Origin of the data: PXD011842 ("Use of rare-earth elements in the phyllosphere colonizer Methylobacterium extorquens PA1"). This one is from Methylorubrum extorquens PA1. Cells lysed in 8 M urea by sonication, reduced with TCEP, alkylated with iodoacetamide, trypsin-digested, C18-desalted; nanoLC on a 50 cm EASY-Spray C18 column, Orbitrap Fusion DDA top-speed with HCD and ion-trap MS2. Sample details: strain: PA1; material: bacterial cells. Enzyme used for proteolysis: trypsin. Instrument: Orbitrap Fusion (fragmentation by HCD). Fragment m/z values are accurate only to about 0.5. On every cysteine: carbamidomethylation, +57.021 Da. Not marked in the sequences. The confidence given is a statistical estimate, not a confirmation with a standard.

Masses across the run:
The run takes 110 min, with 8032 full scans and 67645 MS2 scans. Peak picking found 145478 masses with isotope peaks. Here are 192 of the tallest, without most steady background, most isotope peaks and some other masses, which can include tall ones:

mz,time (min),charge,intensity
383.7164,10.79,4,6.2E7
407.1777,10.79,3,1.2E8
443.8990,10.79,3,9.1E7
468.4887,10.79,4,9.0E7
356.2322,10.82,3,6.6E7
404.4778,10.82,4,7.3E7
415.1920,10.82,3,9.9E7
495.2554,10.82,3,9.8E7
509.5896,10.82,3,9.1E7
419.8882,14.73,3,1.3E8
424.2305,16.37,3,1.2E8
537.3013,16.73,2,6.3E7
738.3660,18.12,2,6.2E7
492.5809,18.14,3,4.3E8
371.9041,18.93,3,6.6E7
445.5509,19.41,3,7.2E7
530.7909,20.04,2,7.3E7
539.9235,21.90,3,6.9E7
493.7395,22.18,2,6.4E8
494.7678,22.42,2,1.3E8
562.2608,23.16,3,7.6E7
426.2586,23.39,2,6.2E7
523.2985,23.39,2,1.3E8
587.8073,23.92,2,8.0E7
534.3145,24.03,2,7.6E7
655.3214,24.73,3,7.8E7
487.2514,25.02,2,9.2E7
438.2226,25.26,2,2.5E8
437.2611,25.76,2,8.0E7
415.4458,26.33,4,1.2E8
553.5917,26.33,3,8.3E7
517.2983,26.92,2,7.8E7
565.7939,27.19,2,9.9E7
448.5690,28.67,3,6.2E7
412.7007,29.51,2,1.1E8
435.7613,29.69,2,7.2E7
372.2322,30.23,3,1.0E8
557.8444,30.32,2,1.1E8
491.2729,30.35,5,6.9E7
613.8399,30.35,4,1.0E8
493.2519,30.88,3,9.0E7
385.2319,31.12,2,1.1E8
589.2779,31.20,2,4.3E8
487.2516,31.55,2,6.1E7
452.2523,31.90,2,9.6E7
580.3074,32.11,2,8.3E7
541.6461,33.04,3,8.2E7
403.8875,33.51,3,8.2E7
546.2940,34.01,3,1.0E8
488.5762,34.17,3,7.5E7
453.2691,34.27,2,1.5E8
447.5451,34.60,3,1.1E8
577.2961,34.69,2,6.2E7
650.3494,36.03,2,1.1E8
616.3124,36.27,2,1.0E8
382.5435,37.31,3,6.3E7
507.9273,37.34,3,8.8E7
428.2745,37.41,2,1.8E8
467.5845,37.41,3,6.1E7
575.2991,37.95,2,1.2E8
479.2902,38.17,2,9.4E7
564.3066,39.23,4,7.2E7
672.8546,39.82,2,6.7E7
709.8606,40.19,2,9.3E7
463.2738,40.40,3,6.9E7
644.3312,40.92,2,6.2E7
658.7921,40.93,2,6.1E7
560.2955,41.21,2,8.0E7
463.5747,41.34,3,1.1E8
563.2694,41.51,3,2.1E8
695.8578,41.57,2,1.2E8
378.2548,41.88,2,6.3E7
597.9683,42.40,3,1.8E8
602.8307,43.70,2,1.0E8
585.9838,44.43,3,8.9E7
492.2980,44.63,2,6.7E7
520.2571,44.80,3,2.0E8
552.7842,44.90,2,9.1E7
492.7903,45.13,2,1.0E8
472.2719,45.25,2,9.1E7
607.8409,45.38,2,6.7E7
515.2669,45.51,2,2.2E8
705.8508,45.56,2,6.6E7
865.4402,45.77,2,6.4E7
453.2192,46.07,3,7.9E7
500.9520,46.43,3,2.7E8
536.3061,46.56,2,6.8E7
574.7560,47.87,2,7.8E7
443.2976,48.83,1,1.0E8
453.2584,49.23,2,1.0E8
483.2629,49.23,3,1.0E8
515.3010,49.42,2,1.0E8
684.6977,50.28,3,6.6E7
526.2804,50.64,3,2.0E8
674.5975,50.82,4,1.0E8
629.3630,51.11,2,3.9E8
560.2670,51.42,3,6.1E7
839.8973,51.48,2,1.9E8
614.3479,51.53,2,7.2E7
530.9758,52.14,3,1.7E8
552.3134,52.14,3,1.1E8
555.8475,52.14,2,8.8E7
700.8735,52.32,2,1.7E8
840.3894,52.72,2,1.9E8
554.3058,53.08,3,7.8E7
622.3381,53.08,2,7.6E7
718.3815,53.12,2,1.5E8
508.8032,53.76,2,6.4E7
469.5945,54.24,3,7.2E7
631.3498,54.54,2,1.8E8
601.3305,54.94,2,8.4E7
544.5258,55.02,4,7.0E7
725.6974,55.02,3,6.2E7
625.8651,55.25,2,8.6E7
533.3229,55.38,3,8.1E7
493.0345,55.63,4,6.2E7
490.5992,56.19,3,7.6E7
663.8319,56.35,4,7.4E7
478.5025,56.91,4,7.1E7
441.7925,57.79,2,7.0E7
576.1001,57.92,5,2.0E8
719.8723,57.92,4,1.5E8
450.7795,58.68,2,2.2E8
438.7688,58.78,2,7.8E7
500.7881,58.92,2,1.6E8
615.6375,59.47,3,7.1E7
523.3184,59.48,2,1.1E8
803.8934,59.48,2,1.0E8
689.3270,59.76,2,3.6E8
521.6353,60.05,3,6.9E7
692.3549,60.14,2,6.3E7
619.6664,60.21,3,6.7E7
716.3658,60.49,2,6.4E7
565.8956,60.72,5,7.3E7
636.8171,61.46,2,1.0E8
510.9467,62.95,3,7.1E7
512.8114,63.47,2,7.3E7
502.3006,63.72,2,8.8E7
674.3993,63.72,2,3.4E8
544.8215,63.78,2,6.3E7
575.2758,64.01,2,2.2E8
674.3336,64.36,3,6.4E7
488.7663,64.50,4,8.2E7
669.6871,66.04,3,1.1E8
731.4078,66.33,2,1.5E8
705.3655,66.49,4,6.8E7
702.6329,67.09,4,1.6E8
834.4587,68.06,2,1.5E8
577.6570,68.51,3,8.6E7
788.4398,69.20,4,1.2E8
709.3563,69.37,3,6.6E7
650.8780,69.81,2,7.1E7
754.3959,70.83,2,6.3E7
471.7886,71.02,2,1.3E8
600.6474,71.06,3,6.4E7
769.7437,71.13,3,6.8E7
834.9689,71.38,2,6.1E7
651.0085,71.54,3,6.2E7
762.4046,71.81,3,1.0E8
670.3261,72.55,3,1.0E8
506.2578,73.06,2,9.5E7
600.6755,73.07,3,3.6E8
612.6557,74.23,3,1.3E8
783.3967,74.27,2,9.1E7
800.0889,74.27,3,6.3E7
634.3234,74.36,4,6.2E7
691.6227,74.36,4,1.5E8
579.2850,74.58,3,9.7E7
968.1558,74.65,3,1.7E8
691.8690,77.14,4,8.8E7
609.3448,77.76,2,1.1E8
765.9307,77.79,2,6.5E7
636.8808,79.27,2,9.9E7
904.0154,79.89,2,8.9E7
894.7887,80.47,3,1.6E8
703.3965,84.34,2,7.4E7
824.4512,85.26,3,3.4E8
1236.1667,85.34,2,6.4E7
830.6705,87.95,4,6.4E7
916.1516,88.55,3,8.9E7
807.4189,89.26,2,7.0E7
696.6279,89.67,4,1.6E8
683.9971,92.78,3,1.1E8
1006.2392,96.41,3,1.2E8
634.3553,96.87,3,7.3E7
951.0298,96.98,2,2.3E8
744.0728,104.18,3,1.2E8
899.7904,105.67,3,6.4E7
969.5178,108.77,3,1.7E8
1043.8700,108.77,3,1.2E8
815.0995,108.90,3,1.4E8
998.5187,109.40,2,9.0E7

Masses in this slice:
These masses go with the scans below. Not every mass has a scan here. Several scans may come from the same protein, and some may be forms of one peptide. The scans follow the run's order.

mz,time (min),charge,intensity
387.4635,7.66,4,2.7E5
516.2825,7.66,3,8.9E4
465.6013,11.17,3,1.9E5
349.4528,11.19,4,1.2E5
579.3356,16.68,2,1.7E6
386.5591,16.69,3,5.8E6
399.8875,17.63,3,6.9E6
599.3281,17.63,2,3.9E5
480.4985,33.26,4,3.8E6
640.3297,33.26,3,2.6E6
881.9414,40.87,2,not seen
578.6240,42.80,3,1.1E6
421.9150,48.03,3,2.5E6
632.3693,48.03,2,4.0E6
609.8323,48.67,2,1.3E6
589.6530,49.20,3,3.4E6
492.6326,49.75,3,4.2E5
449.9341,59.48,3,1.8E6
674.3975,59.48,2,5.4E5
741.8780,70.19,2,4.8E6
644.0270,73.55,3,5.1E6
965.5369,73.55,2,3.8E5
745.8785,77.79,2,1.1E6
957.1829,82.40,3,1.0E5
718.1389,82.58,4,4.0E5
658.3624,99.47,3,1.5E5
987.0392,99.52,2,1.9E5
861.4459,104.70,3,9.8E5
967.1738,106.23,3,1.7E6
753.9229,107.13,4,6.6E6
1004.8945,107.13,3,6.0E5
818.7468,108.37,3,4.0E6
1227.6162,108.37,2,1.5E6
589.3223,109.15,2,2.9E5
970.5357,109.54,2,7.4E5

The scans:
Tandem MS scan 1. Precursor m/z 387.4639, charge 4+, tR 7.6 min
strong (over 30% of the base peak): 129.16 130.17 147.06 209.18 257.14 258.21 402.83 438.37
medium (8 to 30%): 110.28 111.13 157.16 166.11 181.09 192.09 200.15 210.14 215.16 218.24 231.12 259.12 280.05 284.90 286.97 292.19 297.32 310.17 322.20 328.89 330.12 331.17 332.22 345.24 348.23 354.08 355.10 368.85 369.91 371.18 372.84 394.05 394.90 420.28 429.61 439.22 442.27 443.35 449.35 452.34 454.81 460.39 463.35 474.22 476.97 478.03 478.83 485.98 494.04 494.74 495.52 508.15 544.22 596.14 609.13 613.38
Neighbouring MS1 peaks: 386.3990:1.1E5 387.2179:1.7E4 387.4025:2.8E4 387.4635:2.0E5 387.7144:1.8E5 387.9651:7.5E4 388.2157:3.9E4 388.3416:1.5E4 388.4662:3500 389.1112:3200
Putative peptide: LAHATKHNDVELAK (almost certain)
Protein: ATP-dependent Clp protease ATP-binding subunit ClpX (clpX, A9W5F6, Methylorubrum extorquens)
Annotation: 129.16 y1-H2O, 147.06 y1, 218.24 y2, 322.20 b3, 331.17 y3, 460.39 y4, 463.35 y8++, 609.13 b11++, 613.38 y11++

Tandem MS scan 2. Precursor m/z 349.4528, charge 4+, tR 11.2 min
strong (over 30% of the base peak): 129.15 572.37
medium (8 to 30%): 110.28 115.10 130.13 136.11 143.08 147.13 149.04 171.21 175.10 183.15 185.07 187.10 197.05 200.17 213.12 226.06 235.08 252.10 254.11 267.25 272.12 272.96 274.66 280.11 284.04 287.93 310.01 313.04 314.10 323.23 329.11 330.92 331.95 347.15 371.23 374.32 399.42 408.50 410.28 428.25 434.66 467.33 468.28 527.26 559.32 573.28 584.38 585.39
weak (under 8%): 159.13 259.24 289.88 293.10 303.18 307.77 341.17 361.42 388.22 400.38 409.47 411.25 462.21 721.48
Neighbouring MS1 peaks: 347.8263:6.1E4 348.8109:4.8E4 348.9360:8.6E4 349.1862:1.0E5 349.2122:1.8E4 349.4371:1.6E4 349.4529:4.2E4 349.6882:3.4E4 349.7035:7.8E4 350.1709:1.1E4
Putative peptide: KVLSVAVHNHYK (almost certain)
Protein: ATP-dependent Clp protease ATP-binding subunit ClpX (clpX, A9W5F6, Methylorubrum extorquens)
Annotation: 129.15 y1-H2O, 136.11 Y immonium, 147.13 y1, 171.21 b3++, 200.17 a2, 293.10 y2-NH3, 310.01 y2, 323.23 b3-H2O or y8+++, 341.17 b3, 399.42 y6++, 410.28 b4-H2O, 428.25 b4, 434.66 y7++, 527.26 b5, 584.38 y10++

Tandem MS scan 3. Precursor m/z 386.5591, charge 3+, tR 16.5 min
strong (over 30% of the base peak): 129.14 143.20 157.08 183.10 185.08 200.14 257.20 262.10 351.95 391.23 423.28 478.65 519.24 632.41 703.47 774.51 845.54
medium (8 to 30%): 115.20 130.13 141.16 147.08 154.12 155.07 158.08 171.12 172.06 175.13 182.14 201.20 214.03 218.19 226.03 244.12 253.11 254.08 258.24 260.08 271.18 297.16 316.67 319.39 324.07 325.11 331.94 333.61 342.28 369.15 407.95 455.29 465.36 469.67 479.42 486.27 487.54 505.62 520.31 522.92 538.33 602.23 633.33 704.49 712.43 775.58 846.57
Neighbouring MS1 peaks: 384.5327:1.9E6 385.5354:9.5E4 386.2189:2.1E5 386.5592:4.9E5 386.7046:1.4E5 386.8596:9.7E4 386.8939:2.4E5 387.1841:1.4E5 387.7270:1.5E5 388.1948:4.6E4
Putative peptide: LAQAAALKESR (almost certain)
Protein: Putative periplasmic oxidoreductase thioredoxin domain (TK0001_1895, A0A2N9AMB3, Methylorubrum extorquens)
Annotation: 157.08 a2 or y1-H2O, 175.13 y1, 185.08 b2, 262.10 y2, 316.67 y5++, 391.23 y3, 423.28 y8++, 455.29 b5, 487.54 y9++, 519.24 y4, 520.31 y4 isotope, 522.92 y10++, 632.41 y5, 633.33 y5 isotope, 703.47 y6, 704.49 y6 isotope, 774.51 y7, 775.58 y7 isotope, 845.54 y8, 846.57 y8 isotope

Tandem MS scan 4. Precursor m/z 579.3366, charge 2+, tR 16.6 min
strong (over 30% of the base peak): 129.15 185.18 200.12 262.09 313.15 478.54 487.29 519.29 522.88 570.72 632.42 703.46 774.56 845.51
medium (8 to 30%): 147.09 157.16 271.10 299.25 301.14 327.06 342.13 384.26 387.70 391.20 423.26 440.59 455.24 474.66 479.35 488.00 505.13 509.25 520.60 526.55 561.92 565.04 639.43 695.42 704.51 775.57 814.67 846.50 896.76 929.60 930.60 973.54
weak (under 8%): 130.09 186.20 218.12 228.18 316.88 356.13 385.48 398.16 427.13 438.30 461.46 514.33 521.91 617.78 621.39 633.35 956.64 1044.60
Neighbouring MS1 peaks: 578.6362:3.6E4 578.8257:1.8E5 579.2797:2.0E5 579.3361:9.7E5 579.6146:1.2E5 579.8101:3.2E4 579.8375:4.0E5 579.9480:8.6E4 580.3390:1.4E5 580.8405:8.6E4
Same neutral mass as scan 3, at another charge and at about the same time. The peaks in common include that scan's y5, y5++, y6, y7, y8, y8++, y9++ and y10++.
Putative peptide: LAQAAALKESR (almost certain)
Protein: Putative periplasmic oxidoreductase thioredoxin domain (TK0001_1895, A0A2N9AMB3, Methylorubrum extorquens)
Annotation: 157.16 a2 or y1-H2O, 185.18 b2, 262.09 y2, 313.15 b3, 316.88 y5++, 356.13 a4, 384.26 b4, 387.70 y7++, 391.20 y3, 423.26 y8++, 438.30 b5-NH3, 455.24 b5, 487.29 y9++, 509.25 b6-NH3, 519.29 y4, 522.88 y10++, 570.72 precursor-H2O++, 621.39 b7-H2O, 632.42 y5, 633.35 y5 isotope, 639.43 b7, 703.46 y6, 704.51 y6 isotope, 774.56 y7, 775.57 y7 isotope, 845.51 y8, 846.50 y8 isotope, 956.64 y9-NH3, 973.54 y9, 1044.60 y10

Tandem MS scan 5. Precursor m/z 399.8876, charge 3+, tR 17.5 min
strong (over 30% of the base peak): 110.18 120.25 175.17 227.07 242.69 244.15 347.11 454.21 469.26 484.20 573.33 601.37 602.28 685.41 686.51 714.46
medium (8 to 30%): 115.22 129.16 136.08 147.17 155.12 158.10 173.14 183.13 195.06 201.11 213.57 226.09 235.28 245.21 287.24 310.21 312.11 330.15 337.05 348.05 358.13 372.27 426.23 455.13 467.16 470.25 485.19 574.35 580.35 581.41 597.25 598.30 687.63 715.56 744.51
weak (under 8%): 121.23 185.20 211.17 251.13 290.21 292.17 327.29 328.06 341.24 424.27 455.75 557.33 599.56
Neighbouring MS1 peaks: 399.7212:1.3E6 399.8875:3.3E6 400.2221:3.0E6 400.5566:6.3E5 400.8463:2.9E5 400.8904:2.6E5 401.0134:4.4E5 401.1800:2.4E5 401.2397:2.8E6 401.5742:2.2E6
Putative peptide: SRPLFIHGDR (almost certain)
Protein: ATP-dependent Clp protease ATP-binding subunit ClpX (clpX, A9W5F6, Methylorubrum extorquens)
Annotation: 110.18 H immonium, 120.25 F immonium, 158.10 y1-NH3, 175.17 y1, 242.69 y4++, 244.15 b2, 292.17 b5-H2O++, 330.15 y3-NH3, 341.24 b3, 347.11 y3, 426.23 b7++, 454.21 b4, 455.13 b4 isotope, 467.16 y4-NH3, 484.20 y4, 485.19 y4 isotope, 597.25 y5, 601.37 b5, 602.28 b5 isotope, 714.46 b6, 715.56 b6 isotope, 744.51 y6

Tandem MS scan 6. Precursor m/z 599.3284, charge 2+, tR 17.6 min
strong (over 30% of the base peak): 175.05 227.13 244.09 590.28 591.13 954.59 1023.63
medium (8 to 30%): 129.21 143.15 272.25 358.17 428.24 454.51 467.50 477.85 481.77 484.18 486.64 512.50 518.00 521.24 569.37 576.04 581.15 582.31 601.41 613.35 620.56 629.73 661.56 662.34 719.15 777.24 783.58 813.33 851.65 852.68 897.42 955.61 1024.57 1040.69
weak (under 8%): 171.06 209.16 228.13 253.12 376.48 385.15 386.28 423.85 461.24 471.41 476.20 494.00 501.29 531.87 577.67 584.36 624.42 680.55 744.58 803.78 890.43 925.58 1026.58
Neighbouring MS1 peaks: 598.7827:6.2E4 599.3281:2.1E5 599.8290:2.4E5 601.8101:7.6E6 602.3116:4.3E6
Same neutral mass as scan 5, at another charge and at about the same time. Recurring here: that scan's b2, b4, b5, y1, y4 and y6.
Putative peptide: SRPLFIHGDR (almost certain)
Protein: ATP-dependent Clp protease ATP-binding subunit ClpX (clpX, A9W5F6, Methylorubrum extorquens)
Annotation: 175.05 y1, 227.13 b2-NH3, 244.09 b2, 272.25 y2-H2O, 454.51 b4, 477.85 y8++, 484.18 y4, 512.50 b9++, 584.36 b5-NH3, 590.28 precursor-H2O++, 601.41 b5, 744.58 y6, 851.65 b7, 890.43 b8-H2O, 954.59 y8, 955.61 y8 isotope, 1023.63 b9, 1024.57 b9 isotope

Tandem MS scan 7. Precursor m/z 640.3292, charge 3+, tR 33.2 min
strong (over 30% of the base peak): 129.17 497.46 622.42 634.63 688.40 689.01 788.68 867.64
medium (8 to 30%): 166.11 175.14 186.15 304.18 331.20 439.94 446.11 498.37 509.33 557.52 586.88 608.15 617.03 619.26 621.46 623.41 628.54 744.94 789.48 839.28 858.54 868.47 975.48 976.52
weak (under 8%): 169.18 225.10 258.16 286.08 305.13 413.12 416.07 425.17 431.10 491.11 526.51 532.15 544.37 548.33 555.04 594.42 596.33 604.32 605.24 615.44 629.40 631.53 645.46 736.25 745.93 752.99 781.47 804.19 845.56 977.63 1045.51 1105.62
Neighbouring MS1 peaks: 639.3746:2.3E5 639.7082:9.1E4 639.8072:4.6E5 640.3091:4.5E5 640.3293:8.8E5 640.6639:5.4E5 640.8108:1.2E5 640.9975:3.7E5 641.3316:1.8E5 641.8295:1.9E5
Putative peptide: GKGTSIGFGASVQAPDDRR (almost certain)
Protein: ATP-dependent Clp protease ATP-binding subunit ClpX (clpX, A9W5F6, Methylorubrum extorquens)
Annotation: 166.11 y2++, 169.18 b2-NH3, 175.14 y1, 186.15 b2, 225.10 b3-H2O, 331.20 y2, 431.10 b5, 446.11 y3, 544.37 b6, 621.46 y18+++, 622.42 b14-H2O++, 631.53 b14++, 634.63 precursor-H2O+++, 688.40 y13++, 744.94 y14++, 788.68 y15++, 839.28 y16++ or y7-H2O, 858.54 y17-H2O++ or b10-H2O, 867.64 y17++, 1045.51 b12-NH3

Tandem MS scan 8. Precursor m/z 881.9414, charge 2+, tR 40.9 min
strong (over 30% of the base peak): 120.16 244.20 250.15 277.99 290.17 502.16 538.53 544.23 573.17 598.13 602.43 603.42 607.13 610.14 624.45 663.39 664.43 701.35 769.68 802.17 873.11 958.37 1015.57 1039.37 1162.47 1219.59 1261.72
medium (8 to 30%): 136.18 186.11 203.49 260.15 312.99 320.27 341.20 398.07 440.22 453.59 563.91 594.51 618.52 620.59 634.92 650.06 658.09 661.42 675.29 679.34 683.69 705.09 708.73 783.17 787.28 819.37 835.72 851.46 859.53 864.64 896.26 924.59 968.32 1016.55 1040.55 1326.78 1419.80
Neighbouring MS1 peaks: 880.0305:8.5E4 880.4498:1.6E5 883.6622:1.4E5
Relative to scan 7, this peptide measures about 156.10 Da lighter. Shared peaks include scan 7's b2 and b6. Shifted by that mass, divided by the ion's charge: that scan's y3 to 290.17 (y2 here), y13++ to 610.14 (y12++ here).
Putative peptide: GKGTSIGFGASVQAPDDR (almost certain)
Protein: ATP-dependent Clp protease ATP-binding subunit ClpX (clpX, A9W5F6, Methylorubrum extorquens)
Annotation: 120.16 F immonium, 186.11 b2, 290.17 y2, 502.16 y4, 544.23 b6, 573.17 y5, 610.14 y12++, 701.35 y6, 787.28 b9-H2O, 859.53 b10-NH3, 873.11 precursor-H2O++, 958.37 y9, 1015.57 y10, 1016.55 y10 isotope, 1162.47 y11, 1219.59 y12, 1261.72 b14, 1419.80 y14

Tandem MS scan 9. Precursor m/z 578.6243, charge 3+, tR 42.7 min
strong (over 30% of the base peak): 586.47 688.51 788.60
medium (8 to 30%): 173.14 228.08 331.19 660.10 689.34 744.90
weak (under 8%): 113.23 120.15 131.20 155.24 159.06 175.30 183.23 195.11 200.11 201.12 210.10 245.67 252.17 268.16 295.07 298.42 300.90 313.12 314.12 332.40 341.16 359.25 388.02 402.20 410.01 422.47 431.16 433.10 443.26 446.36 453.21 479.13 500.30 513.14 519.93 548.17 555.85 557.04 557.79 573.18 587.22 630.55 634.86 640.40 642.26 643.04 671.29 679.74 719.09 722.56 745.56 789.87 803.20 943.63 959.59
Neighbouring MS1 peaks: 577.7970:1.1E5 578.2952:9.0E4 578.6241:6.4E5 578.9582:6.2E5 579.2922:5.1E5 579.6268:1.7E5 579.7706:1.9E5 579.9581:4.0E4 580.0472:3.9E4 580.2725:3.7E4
Relative to scan 7, the neutral mass is about 185.11 Da lighter. Shared peaks include scan 7's y1, y2, y3, y13++, y14++ and y15++. Shifted by that mass: scan 7's b6 to 359.25 (b4 here).
Putative peptide: GTSIGFGASVQAPDDRR (almost certain)
Protein: ATP-dependent Clp protease ATP-binding subunit ClpX (clpX, A9W5F6, Methylorubrum extorquens)
Annotation: 120.15 F immonium, 131.20 a2, 159.06 b2, 175.30 y1, 228.08 b3-H2O, 331.19 y2, 359.25 b4, 446.36 y3, 557.79 y10++, 586.47 y11++, 640.40 y5-H2O, 660.10 y12++, 688.51 y13++, 744.90 y14++, 788.60 y15++

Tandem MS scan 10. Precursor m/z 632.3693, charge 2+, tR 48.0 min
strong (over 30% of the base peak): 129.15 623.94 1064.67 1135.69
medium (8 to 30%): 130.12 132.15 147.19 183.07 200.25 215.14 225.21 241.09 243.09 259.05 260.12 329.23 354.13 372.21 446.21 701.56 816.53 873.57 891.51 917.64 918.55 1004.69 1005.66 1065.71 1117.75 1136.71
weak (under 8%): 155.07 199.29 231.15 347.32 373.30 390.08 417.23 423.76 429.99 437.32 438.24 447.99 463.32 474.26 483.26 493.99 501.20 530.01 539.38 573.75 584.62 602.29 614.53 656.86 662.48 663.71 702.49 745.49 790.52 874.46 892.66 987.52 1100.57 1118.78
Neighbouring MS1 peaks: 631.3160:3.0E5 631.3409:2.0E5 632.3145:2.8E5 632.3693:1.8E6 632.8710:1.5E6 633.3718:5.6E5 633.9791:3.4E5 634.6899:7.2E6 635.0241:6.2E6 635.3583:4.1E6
Putative peptide: KAFTDVQTLIK (almost certain)
Protein: Putative periplasmic oxidoreductase thioredoxin domain (TK0001_1895, A0A2N9AMB3, Methylorubrum extorquens)
Annotation: 129.15 y1-H2O, 147.19 y1, 183.07 b2-NH3, 200.25 b2, 260.12 y2, 329.23 b3-H2O, 347.32 b3, 373.30 y3, 474.26 y4, 662.48 b6, 701.56 y6, 702.49 y6 isotope, 790.52 b7, 816.53 y7, 873.57 b8-H2O, 891.51 b8, 892.66 b8 isotope, 917.64 y8, 987.52 b9-NH3, 1004.69 b9, 1005.66 b9 isotope, 1064.67 y9, 1065.71 y9 isotope, 1100.57 b10-NH3, 1117.75 b10, 1118.78 b10 isotope, 1135.69 y10, 1136.71 y10 isotope

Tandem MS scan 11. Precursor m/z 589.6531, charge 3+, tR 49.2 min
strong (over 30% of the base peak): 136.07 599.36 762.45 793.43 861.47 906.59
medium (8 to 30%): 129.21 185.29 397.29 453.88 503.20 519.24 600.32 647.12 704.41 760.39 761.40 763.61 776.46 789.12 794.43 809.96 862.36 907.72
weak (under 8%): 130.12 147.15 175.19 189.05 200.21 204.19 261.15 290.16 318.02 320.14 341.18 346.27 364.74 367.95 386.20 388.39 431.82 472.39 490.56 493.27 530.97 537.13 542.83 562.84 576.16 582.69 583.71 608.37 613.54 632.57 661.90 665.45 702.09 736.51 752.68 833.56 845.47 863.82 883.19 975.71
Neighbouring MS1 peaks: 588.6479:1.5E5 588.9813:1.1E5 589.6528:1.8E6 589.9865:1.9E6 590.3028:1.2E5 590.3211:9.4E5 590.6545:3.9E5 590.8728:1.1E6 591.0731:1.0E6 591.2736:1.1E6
Putative peptide: RVLDDYVIGQDFAKK (almost certain)
Protein: ATP-dependent Clp protease ATP-binding subunit ClpX (clpX, A9W5F6, Methylorubrum extorquens)
Annotation: 136.07 Y immonium, 147.15 y1, 185.29 b3++, 346.27 y3, 397.29 y7++, 453.88 y8++, 493.27 y4, 503.20 y9++, 599.36 b5, 600.32 b5 isotope, 608.37 y5, 736.51 y6, 762.45 b6, 763.61 b6 isotope, 776.46 y7-NH3, 793.43 y7, 794.43 y7 isotope, 861.47 b7, 862.36 b7 isotope, 906.59 y8, 907.72 y8 isotope

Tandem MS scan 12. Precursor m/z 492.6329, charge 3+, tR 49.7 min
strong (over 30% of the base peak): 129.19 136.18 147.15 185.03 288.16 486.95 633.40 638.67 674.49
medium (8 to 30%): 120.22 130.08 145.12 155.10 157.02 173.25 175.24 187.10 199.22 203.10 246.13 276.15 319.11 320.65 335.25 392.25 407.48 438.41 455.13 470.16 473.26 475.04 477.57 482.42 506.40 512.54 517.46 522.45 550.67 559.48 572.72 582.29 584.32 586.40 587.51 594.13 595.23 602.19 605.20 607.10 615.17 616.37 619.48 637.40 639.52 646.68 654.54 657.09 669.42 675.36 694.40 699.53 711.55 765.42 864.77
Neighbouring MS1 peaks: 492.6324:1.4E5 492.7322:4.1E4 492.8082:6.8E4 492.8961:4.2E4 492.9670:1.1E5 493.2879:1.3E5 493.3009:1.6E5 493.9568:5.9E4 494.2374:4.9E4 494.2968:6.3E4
Putative peptide: KAIEGIVKDYLVK (almost certain)
Protein: Putative periplasmic oxidoreductase thioredoxin domain (TK0001_1895, A0A2N9AMB3, Methylorubrum extorquens)
Annotation: 129.19 y1-H2O, 136.18 Y immonium, 147.15 y1, 246.13 y2, 486.95 precursor-H2O+++, 522.45 y4, 559.48 b10++, 637.40 y5, 638.67 y11++, 674.49 y12++, 711.55 b7, 765.42 y6, 864.77 y7

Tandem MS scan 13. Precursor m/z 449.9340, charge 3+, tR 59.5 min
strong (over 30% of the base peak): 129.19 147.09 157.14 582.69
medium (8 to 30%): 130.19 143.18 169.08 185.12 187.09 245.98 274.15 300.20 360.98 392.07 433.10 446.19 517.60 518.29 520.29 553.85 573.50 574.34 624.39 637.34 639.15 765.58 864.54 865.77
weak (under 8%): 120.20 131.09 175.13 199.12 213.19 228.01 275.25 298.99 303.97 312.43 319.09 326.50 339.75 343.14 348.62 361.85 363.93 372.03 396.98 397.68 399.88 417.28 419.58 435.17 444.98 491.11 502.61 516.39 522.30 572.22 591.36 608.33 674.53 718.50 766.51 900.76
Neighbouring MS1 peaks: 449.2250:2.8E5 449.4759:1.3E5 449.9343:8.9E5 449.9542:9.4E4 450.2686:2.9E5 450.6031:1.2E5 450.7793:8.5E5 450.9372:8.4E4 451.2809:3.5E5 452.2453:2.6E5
Relative to scan 12, this peptide measures about 128.10 Da lighter. Shared peaks include scan 12's y1, y4, y5, y6, y7 and y11++.
Putative peptide: AIEGIVKDYLVK (almost certain)
Protein: Putative periplasmic oxidoreductase thioredoxin domain (TK0001_1895, A0A2N9AMB3, Methylorubrum extorquens)
Annotation: 129.19 y1-H2O, 147.09 y1, 157.14 a2, 185.12 b2, 343.14 a4, 433.10 y7++, 518.29 y9++, 522.30 y4, 573.50 y10-H2O++, 582.69 y10++, 637.34 y5, 639.15 y11++, 765.58 y6, 766.51 y6 isotope, 864.54 y7

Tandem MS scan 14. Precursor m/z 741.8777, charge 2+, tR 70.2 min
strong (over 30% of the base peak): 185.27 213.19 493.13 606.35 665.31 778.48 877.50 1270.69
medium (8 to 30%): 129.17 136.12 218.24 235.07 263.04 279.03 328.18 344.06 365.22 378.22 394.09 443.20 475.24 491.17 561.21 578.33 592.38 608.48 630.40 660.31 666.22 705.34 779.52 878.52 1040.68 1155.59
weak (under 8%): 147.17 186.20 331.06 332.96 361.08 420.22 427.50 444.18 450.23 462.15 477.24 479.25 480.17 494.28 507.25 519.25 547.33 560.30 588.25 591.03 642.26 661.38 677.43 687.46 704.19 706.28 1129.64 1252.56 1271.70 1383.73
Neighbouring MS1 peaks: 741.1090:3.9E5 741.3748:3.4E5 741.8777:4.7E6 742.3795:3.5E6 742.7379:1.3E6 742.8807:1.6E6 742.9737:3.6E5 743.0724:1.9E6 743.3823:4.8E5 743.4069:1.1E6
Putative peptide: VLDDYVIGQDFAK (almost certain)
Protein: ATP-dependent Clp protease ATP-binding subunit ClpX (clpX, A9W5F6, Methylorubrum extorquens)
Annotation: 129.17 y1-H2O, 136.12 Y immonium, 147.17 y1, 185.27 a2, 213.19 b2, 218.24 y2, 328.18 b3, 365.22 y3, 443.20 b4, 444.18 b4 isotope, 462.15 y4-H2O, 578.33 a5 or y10++, 588.25 b5-H2O, 606.35 b5, 608.48 y5, 665.31 y6, 666.22 y6 isotope, 677.43 a6, 687.46 b6-H2O, 705.34 b6, 706.28 b6 isotope, 778.48 y7, 779.52 y7 isotope, 877.50 y8, 878.52 y8 isotope, 1040.68 y9, 1155.59 y10, 1252.56 y11-H2O, 1270.69 y11, 1271.70 y11 isotope, 1383.73 y12

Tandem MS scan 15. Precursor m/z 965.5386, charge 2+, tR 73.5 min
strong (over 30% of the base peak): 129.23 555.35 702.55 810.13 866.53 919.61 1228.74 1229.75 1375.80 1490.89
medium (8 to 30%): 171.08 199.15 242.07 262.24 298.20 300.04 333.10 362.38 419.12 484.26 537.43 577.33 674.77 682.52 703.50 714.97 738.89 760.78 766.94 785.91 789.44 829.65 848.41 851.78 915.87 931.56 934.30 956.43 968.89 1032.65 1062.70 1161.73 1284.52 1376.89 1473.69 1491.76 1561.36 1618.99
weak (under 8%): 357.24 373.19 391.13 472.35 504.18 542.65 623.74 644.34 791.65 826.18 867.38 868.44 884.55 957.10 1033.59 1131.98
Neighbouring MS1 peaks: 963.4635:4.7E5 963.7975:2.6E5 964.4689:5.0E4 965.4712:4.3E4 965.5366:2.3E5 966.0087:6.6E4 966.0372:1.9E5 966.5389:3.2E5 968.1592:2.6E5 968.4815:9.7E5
Putative peptide: VVLKDFPVLGAESLEASR (almost certain)
Protein: Putative periplasmic oxidoreductase thioredoxin domain (TK0001_1895, A0A2N9AMB3, Methylorubrum extorquens)
Annotation: 199.15 b2, 262.24 y2, 537.43 b5-H2O, 555.35 b5, 644.34 y6-H2O, 702.55 b6, 703.50 b6 isotope, 791.65 y7, 810.13 y15++, 826.18 b16-H2O++, 866.53 y16++, 919.61 y9, 1032.65 y10, 1033.59 y10 isotope, 1228.74 y12, 1229.75 y12 isotope, 1375.80 y13, 1376.89 y13 isotope, 1490.89 y14, 1491.76 y14 isotope, 1618.99 y15

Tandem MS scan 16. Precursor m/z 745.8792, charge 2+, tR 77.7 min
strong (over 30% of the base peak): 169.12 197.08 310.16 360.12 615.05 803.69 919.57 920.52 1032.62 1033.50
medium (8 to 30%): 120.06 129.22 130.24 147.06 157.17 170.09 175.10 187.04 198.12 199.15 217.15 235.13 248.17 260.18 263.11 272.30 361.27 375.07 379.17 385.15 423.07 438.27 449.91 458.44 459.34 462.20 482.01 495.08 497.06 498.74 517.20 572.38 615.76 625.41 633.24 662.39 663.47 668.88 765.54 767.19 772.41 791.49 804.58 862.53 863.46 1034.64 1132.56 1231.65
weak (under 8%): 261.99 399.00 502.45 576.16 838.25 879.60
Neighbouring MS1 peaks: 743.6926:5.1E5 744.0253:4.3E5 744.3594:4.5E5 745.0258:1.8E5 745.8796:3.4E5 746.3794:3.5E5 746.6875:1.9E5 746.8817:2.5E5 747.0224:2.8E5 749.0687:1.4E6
Against scan 15, this peptide measures about 439.32 Da lighter. The peaks in common include that scan's y7, y9 and y10. Shifted by that mass: that scan's b6 to 263.11 (b2 here).
Putative peptide: DFPVLGAESLEASR (almost certain)
Protein: Putative periplasmic oxidoreductase thioredoxin domain (TK0001_1895, A0A2N9AMB3, Methylorubrum extorquens)
Annotation: 120.06 F immonium, 157.17 y1-H2O, 175.10 y1, 235.13 a2, 263.11 b2, 360.12 b3, 361.27 b3 isotope, 459.34 b4, 462.20 y4, 572.38 b5, 615.05 y12++, 662.39 y6, 791.49 y7, 862.53 y8, 863.46 y8 isotope, 919.57 y9, 1032.62 y10

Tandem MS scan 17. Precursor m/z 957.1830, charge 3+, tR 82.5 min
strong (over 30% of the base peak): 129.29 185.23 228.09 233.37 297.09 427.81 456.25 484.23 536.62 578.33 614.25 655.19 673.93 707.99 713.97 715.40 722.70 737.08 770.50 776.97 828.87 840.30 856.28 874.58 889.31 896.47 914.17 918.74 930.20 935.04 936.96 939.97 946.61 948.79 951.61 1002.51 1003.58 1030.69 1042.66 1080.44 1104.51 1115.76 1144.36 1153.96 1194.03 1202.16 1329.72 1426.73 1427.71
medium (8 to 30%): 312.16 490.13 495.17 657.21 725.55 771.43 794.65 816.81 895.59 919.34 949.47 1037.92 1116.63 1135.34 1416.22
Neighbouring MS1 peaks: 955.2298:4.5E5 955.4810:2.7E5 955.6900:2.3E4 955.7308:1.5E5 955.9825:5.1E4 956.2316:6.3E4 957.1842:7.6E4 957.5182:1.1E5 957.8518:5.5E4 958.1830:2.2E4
Putative peptide: AIEGIVKDYLVKNPDVLQEAIAEGER (almost certain)
Protein: Putative periplasmic oxidoreductase thioredoxin domain (TK0001_1895, A0A2N9AMB3, Methylorubrum extorquens)
Annotation: 185.23 b2, 484.23 b5, 490.13 y4, 495.17 b9++, 713.97 y13++, 722.70 b13++, 828.87 b15++, 874.58 y8, 951.61 precursor-H2O+++, 1002.51 y9, 1080.44 y19++, 1115.76 y10, 1116.63 y10 isotope, 1135.34 y20-H2O++, 1144.36 y20++, 1194.03 y21++, 1329.72 y12, 1426.73 y13

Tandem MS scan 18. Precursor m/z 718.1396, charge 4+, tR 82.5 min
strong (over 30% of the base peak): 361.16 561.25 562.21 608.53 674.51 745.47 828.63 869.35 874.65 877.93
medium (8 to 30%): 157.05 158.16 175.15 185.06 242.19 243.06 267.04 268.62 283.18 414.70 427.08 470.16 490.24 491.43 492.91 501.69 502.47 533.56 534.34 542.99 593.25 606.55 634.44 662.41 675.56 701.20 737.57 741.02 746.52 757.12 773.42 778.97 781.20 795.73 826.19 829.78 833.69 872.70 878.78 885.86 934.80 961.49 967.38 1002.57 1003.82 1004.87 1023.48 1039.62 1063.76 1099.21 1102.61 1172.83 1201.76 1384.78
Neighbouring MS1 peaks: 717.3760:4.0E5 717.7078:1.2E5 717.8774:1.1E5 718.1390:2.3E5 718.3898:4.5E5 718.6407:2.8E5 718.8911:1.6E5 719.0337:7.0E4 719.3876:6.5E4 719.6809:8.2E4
Same neutral mass as scan 17, in a different charge state and at about the same time. The peaks in common include that scan's b2, b15++, y4, y8 and y9.
Putative peptide: AIEGIVKDYLVKNPDVLQEAIAEGER (almost certain)
Protein: Putative periplasmic oxidoreductase thioredoxin domain (TK0001_1895, A0A2N9AMB3, Methylorubrum extorquens)
Annotation: 175.15 y1, 185.06 b2, 361.16 y3, 490.24 y4, 561.25 y5, 562.21 y5 isotope, 674.51 y6, 675.56 y6 isotope, 745.47 y7, 746.52 y7 isotope, 828.63 b15++, 874.65 y8, 877.93 b16++, 934.80 b17++, 1002.57 y9, 1102.61 b10, 1201.76 b11

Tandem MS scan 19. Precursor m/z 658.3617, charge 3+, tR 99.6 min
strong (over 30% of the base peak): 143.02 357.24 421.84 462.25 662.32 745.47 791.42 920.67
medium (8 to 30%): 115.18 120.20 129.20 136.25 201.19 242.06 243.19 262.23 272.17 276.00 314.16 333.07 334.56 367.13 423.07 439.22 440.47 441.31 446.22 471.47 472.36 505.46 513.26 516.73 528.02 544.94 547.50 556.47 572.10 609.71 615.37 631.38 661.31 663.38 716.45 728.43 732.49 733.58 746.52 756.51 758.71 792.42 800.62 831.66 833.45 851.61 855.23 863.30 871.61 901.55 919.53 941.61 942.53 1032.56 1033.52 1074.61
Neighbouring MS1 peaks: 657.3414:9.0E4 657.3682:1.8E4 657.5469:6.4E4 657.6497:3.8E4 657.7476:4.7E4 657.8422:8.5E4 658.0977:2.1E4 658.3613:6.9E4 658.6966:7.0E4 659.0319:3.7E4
Relative to scan 15, this peptide measures about 43.00 Da heavier. Recurring here: scan 15's y2, y7, y9 and y10. Shifted by that mass: that scan's b6 to 745.47.
Putative peptide: [+43.0058]-VVLKDFPVLGAESLEASR (highly likely)
Protein: Putative periplasmic oxidoreductase thioredoxin domain (TK0001_1895, A0A2N9AMB3, Methylorubrum extorquens)
Annotation: 115.18 a1, 120.20 F immonium, 143.02 b1, 262.23 y2, 333.07 y3, 421.84 b7++, 462.25 y4, 471.47 b8++, 516.73 y10++, 528.02 b9++, 547.50 b10-H2O++, 556.47 b10++, 662.32 y6, 663.38 y6 isotope, 728.43 b6-NH3, 745.47 b6, 746.52 b6 isotope, 756.51 b14++, 791.42 y7, 792.42 y7 isotope, 919.53 y9, 941.61 b8, 1032.56 y10

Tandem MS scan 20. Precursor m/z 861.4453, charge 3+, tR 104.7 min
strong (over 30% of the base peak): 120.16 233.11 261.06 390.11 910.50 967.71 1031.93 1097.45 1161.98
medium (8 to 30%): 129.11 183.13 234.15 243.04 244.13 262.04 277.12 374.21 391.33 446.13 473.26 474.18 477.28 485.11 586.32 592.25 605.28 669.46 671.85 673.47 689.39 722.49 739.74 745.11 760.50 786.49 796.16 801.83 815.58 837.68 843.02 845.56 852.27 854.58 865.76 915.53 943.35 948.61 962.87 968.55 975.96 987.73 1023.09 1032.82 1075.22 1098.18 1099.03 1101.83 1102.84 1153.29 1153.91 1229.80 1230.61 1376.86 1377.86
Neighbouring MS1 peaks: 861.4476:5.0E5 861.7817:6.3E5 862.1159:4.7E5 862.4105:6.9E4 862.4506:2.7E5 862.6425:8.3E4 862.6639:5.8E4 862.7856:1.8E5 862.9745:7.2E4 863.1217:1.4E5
Putative peptide: LFEMENVELTFQDEALSLVARK (almost certain)
Protein: ATP-dependent Clp protease ATP-binding subunit ClpX (clpX, A9W5F6, Methylorubrum extorquens)
Annotation: 120.16 F immonium, 129.11 y1-H2O, 233.11 a2, 243.04 b2-H2O, 261.06 b2, 374.21 y3, 390.11 b3, 473.26 y4, 586.32 y5, 673.47 y6, 739.74 y13++, 786.49 y7, 796.16 y14++, 854.58 b14-H2O++, 1031.93 y18++, 1097.45 y19++, 1161.98 y20++

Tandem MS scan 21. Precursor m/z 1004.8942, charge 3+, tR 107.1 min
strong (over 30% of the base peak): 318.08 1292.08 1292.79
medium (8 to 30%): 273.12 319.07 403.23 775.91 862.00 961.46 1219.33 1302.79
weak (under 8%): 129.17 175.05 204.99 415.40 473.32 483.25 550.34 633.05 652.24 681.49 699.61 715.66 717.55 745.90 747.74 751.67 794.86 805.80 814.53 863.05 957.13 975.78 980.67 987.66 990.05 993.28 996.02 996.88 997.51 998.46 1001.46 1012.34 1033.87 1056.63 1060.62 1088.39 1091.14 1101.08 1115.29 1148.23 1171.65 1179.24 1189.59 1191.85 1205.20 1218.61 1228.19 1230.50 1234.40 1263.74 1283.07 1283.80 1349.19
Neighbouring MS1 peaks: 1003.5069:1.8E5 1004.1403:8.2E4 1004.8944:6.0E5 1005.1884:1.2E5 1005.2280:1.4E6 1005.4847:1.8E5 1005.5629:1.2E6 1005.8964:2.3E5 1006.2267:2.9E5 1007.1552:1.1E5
Putative peptide: FGLIPEFVGRLPVLATLEDLDEEALKK (highly likely)
Protein: ATP-dependent Clp protease ATP-binding subunit ClpX (clpX, A9W5F6, Methylorubrum extorquens)
Annotation: 204.99 b2, 318.08 b3, 403.23 a4, 717.55 y6, 1060.62 y9, 1091.14 b20++, 1189.59 y10, 1292.08 y23++, 1302.79 y11

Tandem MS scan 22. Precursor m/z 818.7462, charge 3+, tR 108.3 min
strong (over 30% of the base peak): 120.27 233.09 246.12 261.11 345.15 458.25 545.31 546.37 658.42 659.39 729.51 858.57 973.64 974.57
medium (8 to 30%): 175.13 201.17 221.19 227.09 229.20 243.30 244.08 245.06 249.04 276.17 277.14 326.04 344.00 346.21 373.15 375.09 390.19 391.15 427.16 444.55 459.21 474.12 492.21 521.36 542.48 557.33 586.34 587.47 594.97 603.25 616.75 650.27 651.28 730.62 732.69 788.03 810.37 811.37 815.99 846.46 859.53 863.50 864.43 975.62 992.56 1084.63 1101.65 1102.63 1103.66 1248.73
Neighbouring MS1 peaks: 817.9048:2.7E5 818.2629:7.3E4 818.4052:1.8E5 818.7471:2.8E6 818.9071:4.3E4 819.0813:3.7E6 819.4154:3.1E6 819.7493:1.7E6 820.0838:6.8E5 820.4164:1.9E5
Compared with scan 20, this peptide measures about 128.10 Da lighter. Recurring here: that scan's b2 and b3. Moved by the same mass: scan 20's y3 to 246.12 (y2 here), y4 to 345.15 (y3 here), y5 to 458.25 (y4 here), y6 to 545.31 (y5 here), y7 to 658.42 (y6 here).
Putative peptide: LFEMENVELTFQDEALSLVAR (almost certain)
Protein: ATP-dependent Clp protease ATP-binding subunit ClpX (clpX, A9W5F6, Methylorubrum extorquens)
Annotation: 120.27 F immonium, 175.13 y1, 229.20 y2-NH3, 233.09 a2, 246.12 y2, 261.11 b2, 345.15 y3, 390.19 b3, 458.25 y4, 459.21 y4 isotope, 521.36 b4, 545.31 y5, 546.37 y5 isotope, 594.97 b10-H2O++, 650.27 b5, 658.42 y6, 659.39 y6 isotope, 729.51 y7, 730.62 y7 isotope, 858.57 y8, 859.53 y8 isotope, 863.50 b14++ or b7, 973.64 y9, 974.57 y9 isotope, 992.56 b8, 1101.65 y10, 1248.73 y11

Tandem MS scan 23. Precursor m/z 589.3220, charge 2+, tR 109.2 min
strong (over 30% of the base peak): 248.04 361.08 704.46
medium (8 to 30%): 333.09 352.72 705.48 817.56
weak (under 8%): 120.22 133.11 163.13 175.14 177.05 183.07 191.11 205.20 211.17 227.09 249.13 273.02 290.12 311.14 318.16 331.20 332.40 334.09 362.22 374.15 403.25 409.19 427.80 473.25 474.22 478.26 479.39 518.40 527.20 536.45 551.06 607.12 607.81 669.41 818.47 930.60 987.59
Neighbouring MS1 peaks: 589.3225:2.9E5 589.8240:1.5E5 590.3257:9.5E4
Putative peptide: [+43.0058]-FGLIPEFVGR (highly likely)
Protein: ATP-dependent Clp protease ATP-binding subunit ClpX (clpX, A9W5F6, Methylorubrum extorquens)
Annotation: 120.22 F immonium, 163.13 a1, 191.11 b1, 248.04 b2, 333.09 a3, 352.72 y6++, 361.08 b3, 362.22 b3 isotope, 409.19 y7++, 478.26 y4, 479.39 y4 isotope, 704.46 y6, 705.48 y6 isotope, 817.56 y7, 818.47 y7 isotope, 987.59 y9

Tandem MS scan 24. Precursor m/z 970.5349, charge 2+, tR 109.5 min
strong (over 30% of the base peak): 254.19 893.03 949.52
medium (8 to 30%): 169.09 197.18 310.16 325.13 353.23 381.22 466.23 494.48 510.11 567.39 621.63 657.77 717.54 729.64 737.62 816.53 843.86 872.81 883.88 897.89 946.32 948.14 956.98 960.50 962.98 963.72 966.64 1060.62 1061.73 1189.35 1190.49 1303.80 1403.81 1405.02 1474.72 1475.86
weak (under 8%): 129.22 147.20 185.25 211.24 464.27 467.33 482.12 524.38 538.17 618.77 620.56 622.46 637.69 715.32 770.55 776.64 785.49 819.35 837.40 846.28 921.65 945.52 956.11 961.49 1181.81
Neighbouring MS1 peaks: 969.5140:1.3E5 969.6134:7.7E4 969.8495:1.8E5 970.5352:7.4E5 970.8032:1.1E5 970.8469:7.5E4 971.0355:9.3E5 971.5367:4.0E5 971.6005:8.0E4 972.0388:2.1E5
Putative peptide: [+43.0058]-LPVLATLEDLDEEALKK (more likely than not)
Protein: ATP-dependent Clp protease ATP-binding subunit ClpX (clpX, A9W5F6, Methylorubrum extorquens), if the peptide is right
Annotation: 147.20 y1, 254.19 b2, 325.13 a3, 353.23 b3, 464.27 y8-H2O++, 466.23 b4, 620.56 b6-H2O, 717.54 y6, 785.49 y14-H2O++, 843.86 y15++, 945.52 y8, 1060.62 y9, 1403.81 y12, 1474.72 y13

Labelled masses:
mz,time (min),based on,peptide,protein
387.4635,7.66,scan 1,LAHATKHNDVELAK,clpX
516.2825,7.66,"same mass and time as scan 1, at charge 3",LAHATKHNDVELAK,clpX
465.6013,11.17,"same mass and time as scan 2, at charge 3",KVLSVAVHNHYK,clpX
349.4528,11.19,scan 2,KVLSVAVHNHYK,clpX
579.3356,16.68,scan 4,LAQAAALKESR,Putative periplasmic oxidoreductase thioredoxin domain (A0A2N9AMB3)
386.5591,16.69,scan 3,LAQAAALKESR,Putative periplasmic oxidoreductase thioredoxin domain (A0A2N9AMB3)
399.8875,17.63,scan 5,SRPLFIHGDR,clpX
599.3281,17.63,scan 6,SRPLFIHGDR,clpX
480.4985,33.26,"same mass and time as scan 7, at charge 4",GKGTSIGFGASVQAPDDRR,clpX
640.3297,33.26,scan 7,GKGTSIGFGASVQAPDDRR,clpX
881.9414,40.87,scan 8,GKGTSIGFGASVQAPDDR,clpX
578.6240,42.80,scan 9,GTSIGFGASVQAPDDRR,clpX
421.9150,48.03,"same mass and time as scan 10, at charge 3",KAFTDVQTLIK,Putative periplasmic oxidoreductase thioredoxin domain (A0A2N9AMB3)
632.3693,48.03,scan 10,KAFTDVQTLIK,Putative periplasmic oxidoreductase thioredoxin domain (A0A2N9AMB3)
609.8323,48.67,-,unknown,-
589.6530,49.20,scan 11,RVLDDYVIGQDFAKK,clpX
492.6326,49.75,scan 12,KAIEGIVKDYLVK,Putative periplasmic oxidoreductase thioredoxin domain (A0A2N9AMB3)
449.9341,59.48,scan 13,AIEGIVKDYLVK,Putative periplasmic oxidoreductase thioredoxin domain (A0A2N9AMB3)
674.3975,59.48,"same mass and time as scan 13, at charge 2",AIEGIVKDYLVK,Putative periplasmic oxidoreductase thioredoxin domain (A0A2N9AMB3)
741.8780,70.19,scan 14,VLDDYVIGQDFAK,clpX
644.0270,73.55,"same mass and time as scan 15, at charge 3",VVLKDFPVLGAESLEASR,Putative periplasmic oxidoreductase thioredoxin domain (A0A2N9AMB3)
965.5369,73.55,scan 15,VVLKDFPVLGAESLEASR,Putative periplasmic oxidoreductase thioredoxin domain (A0A2N9AMB3)
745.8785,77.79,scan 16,DFPVLGAESLEASR,Putative periplasmic oxidoreductase thioredoxin domain (A0A2N9AMB3)
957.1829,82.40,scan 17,AIEGIVKDYLVKNPDVLQEAIAEGER,Putative periplasmic oxidoreductase thioredoxin domain (A0A2N9AMB3)
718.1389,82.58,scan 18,AIEGIVKDYLVKNPDVLQEAIAEGER,Putative periplasmic oxidoreductase thioredoxin domain (A0A2N9AMB3)
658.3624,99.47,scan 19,[+43.0058]-VVLKDFPVLGAESLEASR,Putative periplasmic oxidoreductase thioredoxin domain (A0A2N9AMB3)
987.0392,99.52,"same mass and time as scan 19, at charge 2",[+43.0058]-VVLKDFPVLGAESLEASR,Putative periplasmic oxidoreductase thioredoxin domain (A0A2N9AMB3)
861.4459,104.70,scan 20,LFEMENVELTFQDEALSLVARK,clpX
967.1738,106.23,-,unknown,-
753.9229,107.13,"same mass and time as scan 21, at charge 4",FGLIPEFVGRLPVLATLEDLDEEALKK,clpX
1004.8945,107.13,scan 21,FGLIPEFVGRLPVLATLEDLDEEALKK,clpX
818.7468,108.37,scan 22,LFEMENVELTFQDEALSLVAR,clpX
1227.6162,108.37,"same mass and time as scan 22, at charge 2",LFEMENVELTFQDEALSLVAR,clpX
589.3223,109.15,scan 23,[+43.0058]-FGLIPEFVGR,clpX
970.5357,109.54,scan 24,[+43.0058]-LPVLATLEDLDEEALKK (uncertain),"clpX, if the peptide is right"

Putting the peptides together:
- Scans 1, 2, 5, 6, 7, 8, 9, 11, 14, 20, 21, 22 and 23: 12 peptides of ATP-dependent Clp protease ATP-binding subunit ClpX (clpX, A9W5F6, Methylorubrum extorquens). These scans cover residues 71-96, 98-111, 261-279, 295-321, 337-358 and 404-413 of its 423 residues. Scan 24 may belong here too.
- Scans 3, 4, 10, 12, 13, 15, 16, 17, 18 and 19: 7 peptides of Putative periplasmic oxidoreductase thioredoxin domain (TK0001_1895, A0A2N9AMB3, Methylorubrum extorquens). These scans cover residues 44-70, 78-88, 122-132 and 139-156 of its 265 residues.